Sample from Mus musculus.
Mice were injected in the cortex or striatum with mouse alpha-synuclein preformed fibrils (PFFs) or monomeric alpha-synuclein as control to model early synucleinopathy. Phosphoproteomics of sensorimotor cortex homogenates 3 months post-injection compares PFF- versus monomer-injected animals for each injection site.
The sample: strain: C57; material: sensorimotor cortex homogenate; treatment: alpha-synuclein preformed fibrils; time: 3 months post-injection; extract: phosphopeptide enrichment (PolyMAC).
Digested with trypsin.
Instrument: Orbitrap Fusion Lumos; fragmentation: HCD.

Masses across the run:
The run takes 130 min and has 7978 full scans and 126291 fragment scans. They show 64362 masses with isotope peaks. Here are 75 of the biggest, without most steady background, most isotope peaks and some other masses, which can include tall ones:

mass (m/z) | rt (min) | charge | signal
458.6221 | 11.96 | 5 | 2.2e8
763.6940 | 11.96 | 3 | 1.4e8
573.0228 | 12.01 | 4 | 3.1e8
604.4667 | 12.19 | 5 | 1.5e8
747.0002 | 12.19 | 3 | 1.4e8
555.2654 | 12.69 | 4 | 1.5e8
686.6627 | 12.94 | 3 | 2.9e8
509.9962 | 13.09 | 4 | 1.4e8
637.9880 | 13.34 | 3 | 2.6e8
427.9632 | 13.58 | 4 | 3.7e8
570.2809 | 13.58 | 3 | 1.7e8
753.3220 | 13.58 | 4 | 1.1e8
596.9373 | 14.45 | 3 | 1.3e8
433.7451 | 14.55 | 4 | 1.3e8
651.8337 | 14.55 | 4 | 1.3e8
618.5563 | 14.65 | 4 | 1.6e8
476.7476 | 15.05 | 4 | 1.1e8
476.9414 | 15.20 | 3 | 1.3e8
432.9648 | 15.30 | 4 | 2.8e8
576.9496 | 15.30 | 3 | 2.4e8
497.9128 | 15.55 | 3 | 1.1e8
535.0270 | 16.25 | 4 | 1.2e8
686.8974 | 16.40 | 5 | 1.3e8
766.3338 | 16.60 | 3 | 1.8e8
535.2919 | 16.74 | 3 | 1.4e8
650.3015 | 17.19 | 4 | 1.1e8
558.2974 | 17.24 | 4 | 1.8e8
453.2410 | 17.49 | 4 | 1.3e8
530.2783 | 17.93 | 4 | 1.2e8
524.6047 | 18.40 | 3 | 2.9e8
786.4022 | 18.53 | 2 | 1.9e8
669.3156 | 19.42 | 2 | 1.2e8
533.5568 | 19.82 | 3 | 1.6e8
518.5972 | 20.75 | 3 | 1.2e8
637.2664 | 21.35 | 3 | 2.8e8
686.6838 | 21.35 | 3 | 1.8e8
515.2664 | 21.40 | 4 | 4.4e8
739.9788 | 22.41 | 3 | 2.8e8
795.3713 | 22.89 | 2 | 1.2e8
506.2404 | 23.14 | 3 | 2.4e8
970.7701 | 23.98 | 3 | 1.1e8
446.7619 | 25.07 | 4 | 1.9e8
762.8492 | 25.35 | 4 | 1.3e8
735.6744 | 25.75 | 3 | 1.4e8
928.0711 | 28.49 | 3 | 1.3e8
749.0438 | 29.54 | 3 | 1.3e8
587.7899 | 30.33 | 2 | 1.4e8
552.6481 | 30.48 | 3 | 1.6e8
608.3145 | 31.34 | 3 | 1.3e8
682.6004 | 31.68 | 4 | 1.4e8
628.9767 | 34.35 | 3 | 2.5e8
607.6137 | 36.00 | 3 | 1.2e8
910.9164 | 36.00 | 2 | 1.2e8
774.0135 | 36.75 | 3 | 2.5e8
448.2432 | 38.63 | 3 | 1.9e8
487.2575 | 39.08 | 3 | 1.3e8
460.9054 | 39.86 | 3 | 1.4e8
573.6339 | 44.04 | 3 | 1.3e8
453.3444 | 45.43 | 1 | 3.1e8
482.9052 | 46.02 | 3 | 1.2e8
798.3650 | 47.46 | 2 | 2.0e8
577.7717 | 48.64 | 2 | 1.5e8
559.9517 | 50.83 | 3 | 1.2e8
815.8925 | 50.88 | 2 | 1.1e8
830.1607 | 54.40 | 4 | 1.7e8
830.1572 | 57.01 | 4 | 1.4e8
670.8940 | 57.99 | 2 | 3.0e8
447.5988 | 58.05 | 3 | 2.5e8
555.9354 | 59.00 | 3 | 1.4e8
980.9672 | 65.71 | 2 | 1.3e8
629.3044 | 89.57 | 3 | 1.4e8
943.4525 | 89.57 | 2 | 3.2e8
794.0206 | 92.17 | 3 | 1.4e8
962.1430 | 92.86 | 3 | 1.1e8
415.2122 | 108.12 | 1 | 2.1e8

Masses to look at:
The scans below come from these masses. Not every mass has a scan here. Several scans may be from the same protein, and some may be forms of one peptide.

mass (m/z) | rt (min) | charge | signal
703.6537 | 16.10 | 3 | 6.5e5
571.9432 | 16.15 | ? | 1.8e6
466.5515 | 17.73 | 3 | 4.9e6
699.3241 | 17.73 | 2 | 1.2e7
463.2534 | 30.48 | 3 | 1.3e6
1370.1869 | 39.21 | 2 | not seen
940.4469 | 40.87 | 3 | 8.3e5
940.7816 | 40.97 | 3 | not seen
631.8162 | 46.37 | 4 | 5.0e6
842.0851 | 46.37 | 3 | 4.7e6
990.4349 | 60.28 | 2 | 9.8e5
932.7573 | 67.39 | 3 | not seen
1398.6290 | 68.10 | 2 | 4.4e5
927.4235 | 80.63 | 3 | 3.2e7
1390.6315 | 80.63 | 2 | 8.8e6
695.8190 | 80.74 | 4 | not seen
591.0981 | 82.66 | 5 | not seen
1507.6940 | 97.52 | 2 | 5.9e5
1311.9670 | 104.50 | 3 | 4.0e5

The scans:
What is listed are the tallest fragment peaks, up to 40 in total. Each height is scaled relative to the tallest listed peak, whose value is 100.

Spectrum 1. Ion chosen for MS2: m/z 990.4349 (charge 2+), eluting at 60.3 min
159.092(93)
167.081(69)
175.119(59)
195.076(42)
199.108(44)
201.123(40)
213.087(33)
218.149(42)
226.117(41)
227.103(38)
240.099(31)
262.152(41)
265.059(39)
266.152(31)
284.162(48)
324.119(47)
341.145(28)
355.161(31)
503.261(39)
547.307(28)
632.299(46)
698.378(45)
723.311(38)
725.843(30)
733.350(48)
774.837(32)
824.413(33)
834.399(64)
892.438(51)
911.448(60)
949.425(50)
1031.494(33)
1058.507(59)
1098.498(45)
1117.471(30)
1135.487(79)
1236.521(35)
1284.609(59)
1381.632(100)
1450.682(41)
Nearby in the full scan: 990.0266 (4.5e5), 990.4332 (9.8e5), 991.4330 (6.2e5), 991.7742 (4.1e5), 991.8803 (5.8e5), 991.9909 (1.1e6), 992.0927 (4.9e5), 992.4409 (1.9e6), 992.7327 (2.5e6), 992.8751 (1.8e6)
Best hit: LSTEPS(+79.97)PEFSNYSEIAK selected as M+1
How sure: secure, 98%
From: Reticulon-4 (Rtn4, Q99P72)
Peak annotations: 201.12 [b2] | 218.15 [y2] | 284.16 [b3-H2O] | 547.31 [y5] | 725.84 [y13-H3PO4 2+] | 774.84 [y13 2+] | 824.41 [y7] | 911.45 [y8] | 1058.51 [y9] | 1284.61 [y11] | 1450.68 [y13-H3PO4]

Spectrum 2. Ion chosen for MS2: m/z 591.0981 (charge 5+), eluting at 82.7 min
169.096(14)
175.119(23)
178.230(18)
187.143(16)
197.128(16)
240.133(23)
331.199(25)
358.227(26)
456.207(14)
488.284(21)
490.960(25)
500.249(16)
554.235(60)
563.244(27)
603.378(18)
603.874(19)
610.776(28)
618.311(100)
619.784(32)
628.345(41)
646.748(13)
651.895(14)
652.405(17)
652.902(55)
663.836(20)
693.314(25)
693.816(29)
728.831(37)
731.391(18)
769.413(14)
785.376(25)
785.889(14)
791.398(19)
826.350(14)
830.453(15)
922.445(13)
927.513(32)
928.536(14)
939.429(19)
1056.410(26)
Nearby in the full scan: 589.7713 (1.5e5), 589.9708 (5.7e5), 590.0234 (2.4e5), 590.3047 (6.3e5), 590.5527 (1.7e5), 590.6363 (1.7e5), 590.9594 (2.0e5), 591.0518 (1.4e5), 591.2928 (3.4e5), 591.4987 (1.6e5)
Best hit: RRGSGS(+79.97)VDETLFALPAASEPVIPSSAEK
How sure: uncertain, 40%
Alternatives: RRGS(+79.97)GSVDETLFALPAASEPVIPSSAEK (outside chance, 35%); RRGSGSVDET(+79.97)LFALPAASEPVIPSSAEK (outside chance, 15%)
Same sequence; the site is what is uncertain.
From: Reticulon-4 (Rtn4, Q99P72)
Peak annotations, assuming the first: 169.10 [internal PA] | 197.13 [internal PV] | 240.13 [internal PAA] | 456.21 [internal PAASE] | 554.24 [b10-H2O 2+] | 563.24 [b10 2+] | 610.78 [b11-H2O 2+] | 618.31 [y6] | 619.78 [b11 2+] | 693.31 [b12 2+] | 693.82 [b12 2+ iso1] | 728.83 [b13 2+] | 731.39 [y7] | 785.38 [b14 2+] | 830.45 [y8] | 927.51 [y9]

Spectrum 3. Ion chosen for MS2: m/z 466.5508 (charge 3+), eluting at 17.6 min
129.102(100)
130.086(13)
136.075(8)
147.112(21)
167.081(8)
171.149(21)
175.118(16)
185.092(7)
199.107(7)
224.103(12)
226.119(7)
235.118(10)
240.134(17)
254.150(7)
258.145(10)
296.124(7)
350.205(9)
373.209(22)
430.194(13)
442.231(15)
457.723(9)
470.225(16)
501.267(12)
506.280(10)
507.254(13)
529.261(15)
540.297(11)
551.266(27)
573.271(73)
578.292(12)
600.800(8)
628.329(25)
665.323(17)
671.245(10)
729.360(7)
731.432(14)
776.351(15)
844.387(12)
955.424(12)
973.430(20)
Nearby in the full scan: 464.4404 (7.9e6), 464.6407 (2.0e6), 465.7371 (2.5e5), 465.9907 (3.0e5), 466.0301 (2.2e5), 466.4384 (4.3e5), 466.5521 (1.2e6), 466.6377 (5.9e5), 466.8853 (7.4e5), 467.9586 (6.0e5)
Best hit: VVKEDGVMS(+79.97)PEK
How sure: secure, 99%
From: Reticulon-4 (Rtn4, Q99P72)
Peak annotations: 129.10 [y1-H2O] | 130.09 [y1-NH3] | 147.11 [y1] | 171.15 [a2] | 258.15 [y2-H2O] | 373.21 [y3] | 430.19 [internal KEDG] | 442.23 [y4-H3PO4] | 551.27 [y10-H3PO4 2+] | 573.27 [y5-H3PO4] | 600.80 [y11-H3PO4 2+] | 628.33 [b6] | 671.25 [y5] | 729.36 [y7-H3PO4] | 844.39 [y8-H3PO4] | 973.43 [y9-H3PO4]

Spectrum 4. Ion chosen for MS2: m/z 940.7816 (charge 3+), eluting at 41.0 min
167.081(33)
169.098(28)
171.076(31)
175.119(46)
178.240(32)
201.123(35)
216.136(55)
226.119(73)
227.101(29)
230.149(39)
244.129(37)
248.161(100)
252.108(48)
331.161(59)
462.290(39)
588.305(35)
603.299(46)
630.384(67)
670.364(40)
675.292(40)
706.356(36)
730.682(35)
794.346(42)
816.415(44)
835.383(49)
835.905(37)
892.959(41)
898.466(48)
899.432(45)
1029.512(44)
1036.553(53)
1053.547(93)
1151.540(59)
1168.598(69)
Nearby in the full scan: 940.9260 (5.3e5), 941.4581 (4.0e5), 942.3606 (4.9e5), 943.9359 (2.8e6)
Best hit: SKDKEDLVC(+57.02)SAALHNPQES(+79.97)PATLTK selected as M+1
How sure: uncertain, 45%
Alternatives: SKDKEDLVC(+57.02)SAALHN(+0.98)PQES(+79.97)PATLTK (uncertain, 45%)
The 1 Da shift has two readings: isotope or deamidation.
From: Reticulon-4 (Rtn4, Q99P72)
Peak annotations, assuming the first: 216.14 [b2] | 230.15 [y2-H2O] | 248.16 [y2] | 331.16 [b3] | 462.29 [y4] | 588.31 [b5] | 630.38 [y6] | 816.42 [b7] | 898.47 [b8-NH3] | 1053.55 [y10-H3PO4] | 1151.54 [y10]

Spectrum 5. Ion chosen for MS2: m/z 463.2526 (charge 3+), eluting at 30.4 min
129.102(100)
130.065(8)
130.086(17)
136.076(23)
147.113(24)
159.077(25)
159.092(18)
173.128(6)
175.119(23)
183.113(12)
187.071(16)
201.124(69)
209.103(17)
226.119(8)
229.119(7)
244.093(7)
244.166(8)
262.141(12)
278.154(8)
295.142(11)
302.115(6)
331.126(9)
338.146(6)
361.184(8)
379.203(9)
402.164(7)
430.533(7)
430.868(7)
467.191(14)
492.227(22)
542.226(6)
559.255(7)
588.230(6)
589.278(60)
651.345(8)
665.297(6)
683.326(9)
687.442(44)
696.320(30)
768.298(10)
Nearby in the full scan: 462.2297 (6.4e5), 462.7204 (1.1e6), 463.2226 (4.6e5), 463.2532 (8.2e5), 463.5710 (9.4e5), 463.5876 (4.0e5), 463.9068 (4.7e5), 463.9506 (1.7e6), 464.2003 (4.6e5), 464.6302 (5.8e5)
Best hit: DAASNEIPTLTKK
How sure: probable, 90%
From: Reticulon-4 (Rtn4, Q99P72)
Peak annotations: 129.10 [y1-H2O] | 130.09 [y1-NH3] | 147.11 [y1] | 159.08 [a2] | 187.07 [b2] | 588.23 [b6] | 687.44 [y6]
Probably co-isolated: KEWDLKPMADR/3 at m/z 463.57, with 175.12 [y1] | 361.18 [y3] | 492.23 [y4] | 559.26 [b4] | 589.28 [y5]

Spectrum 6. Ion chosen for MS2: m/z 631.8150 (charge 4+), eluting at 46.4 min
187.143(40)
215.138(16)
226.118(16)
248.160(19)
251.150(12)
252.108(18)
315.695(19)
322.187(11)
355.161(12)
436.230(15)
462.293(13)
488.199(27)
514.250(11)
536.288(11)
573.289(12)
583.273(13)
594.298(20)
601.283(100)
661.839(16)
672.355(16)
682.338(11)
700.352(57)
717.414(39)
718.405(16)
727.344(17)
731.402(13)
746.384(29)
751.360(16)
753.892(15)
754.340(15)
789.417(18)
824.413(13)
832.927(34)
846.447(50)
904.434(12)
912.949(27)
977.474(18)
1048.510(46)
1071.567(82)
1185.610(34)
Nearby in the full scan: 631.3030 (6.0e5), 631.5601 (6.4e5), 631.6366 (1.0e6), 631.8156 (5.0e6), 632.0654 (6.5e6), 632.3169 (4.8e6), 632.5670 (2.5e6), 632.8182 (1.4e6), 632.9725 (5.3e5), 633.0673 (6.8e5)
Best hit: DKEDLVC(+57.02)SAALHNPQESPATLTK
How sure: secure, 99%
From: Reticulon-4 (Rtn4, Q99P72)
Peak annotations: 187.14 [internal TL-CO] | 215.14 [internal TL] | 226.12 [b2-H2O] | 248.16 [y2] | 251.15 [internal LH] | 252.11 [internal HN] | 315.70 [y6 2+] | 322.19 [internal ALH] | 355.16 [b3-H2O] | 436.23 [internal ALHN] | 462.29 [y4] | 488.20 [b4] | 536.29 [y10 2+] | 573.29 [a5] | 583.27 [b5-H2O] | 601.28 [b5] | 661.84 [y12 2+] | 672.36 [a6] | 682.34 [b6-H2O] | 700.35 [b6] | 717.41 [y7] | 727.34 [b13 2+] | 753.89 [y14 2+] | 789.42 [y15 2+] | 824.41 [y16-NH3 2+] | 832.93 [y16 2+] | 912.95 [y17 2+] | 1071.57 [y10] | 1185.61 [y11]

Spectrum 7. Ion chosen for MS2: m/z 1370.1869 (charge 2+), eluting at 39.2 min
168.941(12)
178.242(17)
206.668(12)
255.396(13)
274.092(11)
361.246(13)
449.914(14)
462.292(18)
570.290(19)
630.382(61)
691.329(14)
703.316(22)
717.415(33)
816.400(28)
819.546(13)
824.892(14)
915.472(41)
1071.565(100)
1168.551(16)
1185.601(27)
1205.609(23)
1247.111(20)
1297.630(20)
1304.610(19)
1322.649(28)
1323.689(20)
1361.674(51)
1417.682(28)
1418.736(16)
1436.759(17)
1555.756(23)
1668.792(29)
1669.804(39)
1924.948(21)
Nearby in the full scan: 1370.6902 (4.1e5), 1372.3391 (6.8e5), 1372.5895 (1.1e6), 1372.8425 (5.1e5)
Compared with scan 6, the neutral mass is about 215.13 Da heavier. Recurring here: that scan's y4, y7, y10 and y11. Moved by the same mass: that scan's b4 to 703.32 (b6 here), b5 to 816.40 (b7 here), b6 to 915.47 (b8 here).
Best hit: SKDKEDLVC(+57.02)SAALHNPQESPATLTK
How sure: probable, 90%
From: Reticulon-4 (Rtn4, Q99P72)
Peak annotations: 361.25 [y3] | 462.29 [y4] | 570.29 [b5-H2O] | 630.38 [y6] | 703.32 [b6] | 717.42 [y7] | 816.40 [b7] | 915.47 [b8] | 1071.57 [y10] | 1185.60 [y11] | 1304.61 [b12] | 1322.65 [y12] | 1361.67 [precursor-NH3 2+] | 1417.68 [b13] | 1418.74 [y13-NH3] | 1668.79 [b15] | 1669.80 [b15 iso1]

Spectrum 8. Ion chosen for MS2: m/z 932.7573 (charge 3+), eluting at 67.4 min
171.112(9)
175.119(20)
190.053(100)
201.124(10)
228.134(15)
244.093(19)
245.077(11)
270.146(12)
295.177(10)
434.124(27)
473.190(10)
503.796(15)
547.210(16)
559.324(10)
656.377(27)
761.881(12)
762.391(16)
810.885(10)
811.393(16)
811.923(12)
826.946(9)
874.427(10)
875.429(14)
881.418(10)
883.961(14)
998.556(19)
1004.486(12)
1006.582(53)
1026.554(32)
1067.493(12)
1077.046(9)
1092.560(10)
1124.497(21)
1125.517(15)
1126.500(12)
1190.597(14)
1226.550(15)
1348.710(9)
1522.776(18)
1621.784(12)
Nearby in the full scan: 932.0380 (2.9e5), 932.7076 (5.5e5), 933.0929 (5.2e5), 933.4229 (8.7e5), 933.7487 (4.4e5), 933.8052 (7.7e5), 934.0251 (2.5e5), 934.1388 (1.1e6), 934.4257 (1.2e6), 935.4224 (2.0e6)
Best hit: (+42.01)-M(+15.99)EDIDQSSLVSSSADS(+79.97)PPRPPPAFK
How sure: favoured, 70%
Alternatives: (+42.01)-M(+15.99)EDIDQSSLVSSS(+79.97)ADSPPRPPPAFK (outside chance, 10%)
Same sequence; the site is what is uncertain.
From: Reticulon-4 (Rtn4, Q99P72), if the peptide is right
Peak annotations, assuming the first: 190.05 [b1] | 201.12 [internal SL] | 244.09 [internal DQ] | 245.08 [internal ED] | 434.12 [b3] | 473.19 [internal EDID] | 503.80 [y9 2+] | 547.21 [b4] | 559.32 [y5] | 656.38 [y6] | 761.88 [y15-H3PO4 2+] | 810.89 [y15 2+] | 811.39 [y15 2+ iso1] | 1006.58 [y9] | 1125.52 [y21 2+] | 1190.60 [y23-H3PO4 2+] | 1348.71 [y13-H3PO4] | 1522.78 [y15-H3PO4]

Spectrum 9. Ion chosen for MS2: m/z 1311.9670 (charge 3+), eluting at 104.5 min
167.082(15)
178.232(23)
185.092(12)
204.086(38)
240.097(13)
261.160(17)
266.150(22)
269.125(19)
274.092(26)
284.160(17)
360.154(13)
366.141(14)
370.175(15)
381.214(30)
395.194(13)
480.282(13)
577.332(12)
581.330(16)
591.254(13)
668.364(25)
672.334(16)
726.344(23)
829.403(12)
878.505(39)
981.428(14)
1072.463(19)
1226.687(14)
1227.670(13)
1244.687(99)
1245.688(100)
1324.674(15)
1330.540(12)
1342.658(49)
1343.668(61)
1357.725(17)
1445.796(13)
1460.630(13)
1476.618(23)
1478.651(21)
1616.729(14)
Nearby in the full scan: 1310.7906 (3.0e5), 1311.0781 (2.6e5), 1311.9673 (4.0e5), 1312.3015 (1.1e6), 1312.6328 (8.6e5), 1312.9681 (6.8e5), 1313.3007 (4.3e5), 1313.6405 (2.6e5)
Best hit: EQPGNTVSSGQEDFPSVLFETAASLPSLS(+79.97)PLSTVSFK
How sure: uncertain, 50%
Alternatives: EQPGNTVSSGQEDFPSVLFETAASLPS(+79.97)LSPLSTVSFK (outside chance, 5%)
Same sequence; the site is what is uncertain.
From: Reticulon-4 (Rtn4, Q99P72), if the peptide is right
Peak annotations, assuming the first: 240.10 [b2-H2O] | 266.15 [internal PSV-H2O] | 269.13 [internal PGN] | 284.16 [internal PSV] | 360.15 [internal DFP] | 370.18 [internal PGNT] | 381.21 [y3] | 480.28 [y4] | 581.33 [y5] | 668.36 [y6] | 726.34 [b7] | 878.51 [y8] | 1244.69 [y12-H3PO4] | 1245.69 [y12-H3PO4 iso1] | 1324.67 [y12-H2O] | 1342.66 [y12] | 1343.67 [y12 iso1] | 1476.62 [b14]

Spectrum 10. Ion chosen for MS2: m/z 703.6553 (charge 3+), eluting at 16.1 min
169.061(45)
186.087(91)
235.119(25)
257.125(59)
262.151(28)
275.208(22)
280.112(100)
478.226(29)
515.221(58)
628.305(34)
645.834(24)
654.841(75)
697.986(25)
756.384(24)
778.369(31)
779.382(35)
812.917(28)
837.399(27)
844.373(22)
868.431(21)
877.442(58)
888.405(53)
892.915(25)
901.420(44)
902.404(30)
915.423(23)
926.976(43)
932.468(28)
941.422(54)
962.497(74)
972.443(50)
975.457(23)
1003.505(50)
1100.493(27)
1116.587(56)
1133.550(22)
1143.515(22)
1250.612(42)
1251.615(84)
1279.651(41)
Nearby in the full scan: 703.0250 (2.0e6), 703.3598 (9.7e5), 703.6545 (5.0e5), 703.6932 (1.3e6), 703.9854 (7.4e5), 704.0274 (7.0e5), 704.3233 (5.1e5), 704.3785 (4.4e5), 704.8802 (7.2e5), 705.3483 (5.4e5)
Best hit: C(+57.02)FEDSLEQKGHGKDSESR
How sure: probable, 90%
From: Reticulon-4 (Rtn4, Q99P72)
Peak annotations: 262.15 [y2] | 280.11 [a2] | 478.23 [y4] | 778.37 [y7] | 779.38 [y14 2+] | 892.92 [y16-NH3 2+] | 901.42 [y16 2+] | 915.42 [y8] | 972.44 [y9]

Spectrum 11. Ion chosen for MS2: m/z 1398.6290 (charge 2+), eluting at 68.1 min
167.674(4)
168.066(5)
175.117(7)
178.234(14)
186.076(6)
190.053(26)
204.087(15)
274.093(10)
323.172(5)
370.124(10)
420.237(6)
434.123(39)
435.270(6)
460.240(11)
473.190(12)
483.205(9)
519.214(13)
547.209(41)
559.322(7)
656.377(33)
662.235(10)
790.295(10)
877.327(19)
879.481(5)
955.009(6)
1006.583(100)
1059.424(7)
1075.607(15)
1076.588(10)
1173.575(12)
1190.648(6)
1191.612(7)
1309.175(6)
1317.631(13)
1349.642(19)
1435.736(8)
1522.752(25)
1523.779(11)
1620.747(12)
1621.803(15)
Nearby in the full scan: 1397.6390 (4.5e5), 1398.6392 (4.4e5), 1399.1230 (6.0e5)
Best hit: (+42.01)-M(+15.99)EDIDQSSLVSSSADS(+79.97)PPRPPPAFK
How sure: secure, 99%
From: Reticulon-4 (Rtn4, Q99P72)
Peak annotations: 190.05 [b1] | 370.12 [b3-CH4SO] | 434.12 [b3] | 473.19 [internal EDID] | 483.21 [b4-CH4SO] | 519.21 [a4] | 547.21 [b4] | 559.32 [y5] | 656.38 [y6] | 662.24 [b5] | 790.30 [b6] | 877.33 [b7] | 955.01 [y19-H3PO4 2+] | 1006.58 [y9] | 1059.42 [b9-H2O] | 1075.61 [y10-H3PO4] | 1173.58 [y10] | 1190.65 [y11-H3PO4] | 1349.64 [precursor-H3PO4 2+] | 1435.74 [y14-H3PO4] | 1522.75 [y15-H3PO4] | 1620.75 [y15]

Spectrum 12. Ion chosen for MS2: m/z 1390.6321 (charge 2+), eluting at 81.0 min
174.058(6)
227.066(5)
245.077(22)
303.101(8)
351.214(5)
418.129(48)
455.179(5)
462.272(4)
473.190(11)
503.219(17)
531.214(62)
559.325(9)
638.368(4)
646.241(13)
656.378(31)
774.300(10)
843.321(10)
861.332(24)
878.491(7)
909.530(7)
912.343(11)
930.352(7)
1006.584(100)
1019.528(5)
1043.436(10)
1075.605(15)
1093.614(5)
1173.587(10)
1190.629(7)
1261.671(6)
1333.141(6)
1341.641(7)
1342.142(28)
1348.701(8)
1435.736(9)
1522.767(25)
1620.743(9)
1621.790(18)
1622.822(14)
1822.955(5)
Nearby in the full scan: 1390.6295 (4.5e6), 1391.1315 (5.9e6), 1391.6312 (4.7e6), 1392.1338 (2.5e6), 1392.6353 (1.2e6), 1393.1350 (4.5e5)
Compared with scan 11, the neutral mass is about 15.99 Da lighter. Shared peaks include scan 11's y5, y6, y9, y10 and y15. Shifted by that mass: that scan's b1 to 174.06, b3 to 418.13, b4 to 531.21, b5 to 646.24, b6 to 774.30.
Best hit: (+42.01)-MEDIDQSSLVSSSADS(+79.97)PPRPPPAFK
How sure: secure, 99%
From: Reticulon-4 (Rtn4, Q99P72)
Peak annotations: 174.06 [b1] | 227.07 [internal ED-H2O] | 245.08 [internal ED] | 303.10 [b2] | 351.21 [internal PPR] | 418.13 [b3] | 462.27 [y4] | 473.19 [internal EDID] | 503.22 [a4] | 531.21 [b4] | 559.33 [y5] | 646.24 [b5] | 656.38 [y6] | 774.30 [b6] | 843.32 [b7-H2O] | 861.33 [b7] | 909.53 [y8] | 930.35 [b8-H2O] | 1006.58 [y9] | 1043.44 [b9-H2O] | 1075.61 [y10-H3PO4] | 1173.59 [y10] | 1190.63 [y11-H3PO4] | 1261.67 [y12-H3PO4] | 1341.64 [precursor-H3PO4 2+] | 1348.70 [y13-H3PO4] | 1435.74 [y14-H3PO4] | 1522.77 [y15-H3PO4] | 1620.74 [y15]

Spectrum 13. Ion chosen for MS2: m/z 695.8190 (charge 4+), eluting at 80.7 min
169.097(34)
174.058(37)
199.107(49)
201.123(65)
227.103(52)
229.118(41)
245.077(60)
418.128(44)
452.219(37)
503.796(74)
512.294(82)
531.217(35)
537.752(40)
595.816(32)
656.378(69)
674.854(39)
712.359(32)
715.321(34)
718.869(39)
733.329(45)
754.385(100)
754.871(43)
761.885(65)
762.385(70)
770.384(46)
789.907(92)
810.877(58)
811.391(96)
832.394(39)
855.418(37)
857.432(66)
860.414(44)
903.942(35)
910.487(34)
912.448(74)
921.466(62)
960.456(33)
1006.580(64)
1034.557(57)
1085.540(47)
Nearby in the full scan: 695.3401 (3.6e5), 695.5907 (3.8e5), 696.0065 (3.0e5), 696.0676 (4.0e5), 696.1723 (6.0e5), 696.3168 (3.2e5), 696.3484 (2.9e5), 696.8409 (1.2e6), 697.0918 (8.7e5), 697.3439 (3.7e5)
Same neutral mass as scan 12, in a different charge state and at about the same time. The peaks in common include that scan's b1, b3, b4, y6 and y9.
Best hit: (+42.01)-MEDIDQSSLVSSSADS(+79.97)PPRPPPAFK
How sure: probable, 85%
From: Reticulon-4 (Rtn4, Q99P72)
Peak annotations: 174.06 [b1] | 418.13 [b3] | 503.80 [y9 2+] | 531.22 [b4] | 595.82 [y11-H3PO4 2+] | 656.38 [y6] | 674.85 [y13-H3PO4 2+] | 715.32 [y13-NH3 2+] | 761.89 [y15-H3PO4 2+] | 762.39 [y15-H3PO4 2+ iso1] | 810.88 [y15 2+] | 860.41 [y16 2+] | 960.46 [y18 2+] | 1006.58 [y9]
Probably co-isolated: EHHLSEVQNMASEEKLEQVLSSMK/4 at m/z 696.59, with 452.22 [y4] | 733.33 [b6] | 832.39 [b7] | 921.47 [y8] | 1034.56 [y9]

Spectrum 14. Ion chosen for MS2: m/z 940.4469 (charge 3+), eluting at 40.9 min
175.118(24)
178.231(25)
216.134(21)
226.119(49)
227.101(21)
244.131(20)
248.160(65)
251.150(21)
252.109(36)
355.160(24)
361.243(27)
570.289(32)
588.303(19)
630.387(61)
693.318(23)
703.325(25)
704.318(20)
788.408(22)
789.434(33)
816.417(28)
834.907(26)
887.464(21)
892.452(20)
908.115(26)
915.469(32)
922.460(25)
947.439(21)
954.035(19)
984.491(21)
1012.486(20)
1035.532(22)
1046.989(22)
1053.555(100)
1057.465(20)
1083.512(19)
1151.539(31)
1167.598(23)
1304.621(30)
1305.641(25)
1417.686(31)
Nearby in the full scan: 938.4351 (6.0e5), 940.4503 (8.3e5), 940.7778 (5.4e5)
Compared with scan 7, the neutral mass is about 79.96 Da heavier. The peaks in common include scan 7's b6, b7, b8, b12, b13, y3 and y6. Shifted by that mass: that scan's y10 to 1151.54.
Best hit: SKDKEDLVC(+57.02)SAALHNPQES(+79.97)PATLTK
How sure: secure, 99%
From: Reticulon-4 (Rtn4, Q99P72)
Peak annotations: 216.13 [b2] | 226.12 [internal PQ] | 244.13 [internal KD] | 248.16 [y2] | 251.15 [internal LH] | 252.11 [internal HN] | 355.16 [internal PQE] | 361.24 [y3] | 570.29 [b5-H2O] | 588.30 [b5] | 630.39 [y6] | 693.32 [y12-NH3 2+] | 703.33 [b6] | 816.42 [b7] | 834.91 [b15 2+] | 915.47 [b8] | 1053.56 [y10-H3PO4] | 1151.54 [y10] | 1167.60 [y11-H3PO4] | 1304.62 [b12] | 1417.69 [b13]

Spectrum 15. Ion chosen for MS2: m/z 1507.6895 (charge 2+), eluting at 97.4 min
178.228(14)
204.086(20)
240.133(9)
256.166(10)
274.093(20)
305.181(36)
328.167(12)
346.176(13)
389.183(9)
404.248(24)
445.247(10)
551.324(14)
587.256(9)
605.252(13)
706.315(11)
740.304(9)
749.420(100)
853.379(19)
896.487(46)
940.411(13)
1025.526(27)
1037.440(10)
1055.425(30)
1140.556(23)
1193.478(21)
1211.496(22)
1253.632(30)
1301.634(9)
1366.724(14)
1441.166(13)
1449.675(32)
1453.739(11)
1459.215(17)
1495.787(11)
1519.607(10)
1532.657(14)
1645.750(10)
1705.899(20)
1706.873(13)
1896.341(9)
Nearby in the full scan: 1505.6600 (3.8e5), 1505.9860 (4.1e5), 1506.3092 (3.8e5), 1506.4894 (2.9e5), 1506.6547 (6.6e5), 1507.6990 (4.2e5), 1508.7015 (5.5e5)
Best hit: MKESETFSDSS(+79.97)PIEIIDEFPTFVSAK
How sure: favoured, 80%
Alternatives: MKESETFSDS(+79.97)SPIEIIDEFPTFVSAK (outside chance, 15%)
Same sequence; the site is what is uncertain.
From: Reticulon-4 (Rtn4, Q99P72)
Peak annotations, assuming the first: 305.18 [y3] | 328.17 [internal FPT-H2O] | 346.18 [internal FPT] | 389.18 [b3] | 404.25 [y4] | 445.25 [internal PTFV] | 551.32 [y5] | 587.26 [b5-H2O] | 605.25 [b5] | 706.32 [b6] | 749.42 [y7] | 853.38 [b7] | 896.49 [y8] | 940.41 [b8] | 1025.53 [y9] | 1037.44 [b9-H2O] | 1055.43 [b9] | 1140.56 [y10] | 1211.50 [b11-H3PO4] | 1253.63 [y11] | 1366.72 [y12] | 1495.79 [y13] | 1519.61 [b13] | 1705.90 [y15]

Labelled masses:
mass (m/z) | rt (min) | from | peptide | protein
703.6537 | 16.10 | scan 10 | C(+57.02)FEDSLEQKGHGKDSESR | Rtn4
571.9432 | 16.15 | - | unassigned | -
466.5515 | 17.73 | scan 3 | VVKEDGVMS(+79.97)PEK | Rtn4
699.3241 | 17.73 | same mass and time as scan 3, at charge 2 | VVKEDGVMS(+79.97)PEK | Rtn4
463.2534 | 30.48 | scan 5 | DAASNEIPTLTKK | Rtn4
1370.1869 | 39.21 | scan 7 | SKDKEDLVC(+57.02)SAALHNPQESPATLTK | Rtn4
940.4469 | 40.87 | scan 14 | SKDKEDLVC(+57.02)SAALHNPQES(+79.97)PATLTK | Rtn4
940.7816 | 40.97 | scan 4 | SKDKEDLVC(+57.02)SAALHNPQES(+79.97)PATLTK selected as M+1 (uncertain) | Rtn4
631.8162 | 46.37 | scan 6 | DKEDLVC(+57.02)SAALHNPQESPATLTK | Rtn4
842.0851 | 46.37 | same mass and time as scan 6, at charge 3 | DKEDLVC(+57.02)SAALHNPQESPATLTK | Rtn4
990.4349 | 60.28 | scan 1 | LSTEPS(+79.97)PEFSNYSEIAK selected as M+1 | Rtn4
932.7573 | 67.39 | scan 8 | (+42.01)-M(+15.99)EDIDQSSLVSSSADS(+79.97)PPRPPPAFK (uncertain) | Rtn4, if the peptide is right
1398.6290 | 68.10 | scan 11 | (+42.01)-M(+15.99)EDIDQSSLVSSSADS(+79.97)PPRPPPAFK | Rtn4
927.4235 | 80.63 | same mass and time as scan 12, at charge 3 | (+42.01)-MEDIDQSSLVSSSADS(+79.97)PPRPPPAFK | Rtn4
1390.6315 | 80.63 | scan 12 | (+42.01)-MEDIDQSSLVSSSADS(+79.97)PPRPPPAFK | Rtn4
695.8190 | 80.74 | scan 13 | (+42.01)-MEDIDQSSLVSSSADS(+79.97)PPRPPPAFK | Rtn4
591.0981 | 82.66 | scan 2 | RRGSGS(+79.97)VDETLFALPAASEPVIPSSAEK (site uncertain) | Rtn4
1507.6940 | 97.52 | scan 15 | MKESETFSDSS(+79.97)PIEIIDEFPTFVSAK (site uncertain) | Rtn4
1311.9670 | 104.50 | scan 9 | EQPGNTVSSGQEDFPSVLFETAASLPSLS(+79.97)PLSTVSFK (uncertain) | Rtn4, if the peptide is right

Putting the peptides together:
- Scans 1, 2, 3, 4, 5, 6, 7, 10, 11, 12, 13, 14 and 15: 9 peptides of Reticulon-4 (Rtn4, Q99P72). These scans cover residues 1-25, 162-189, 311-347, 404-421, 685-701, 789-801 and 829-854 of its 1162 residues. Scans 8 and 9 may belong here too.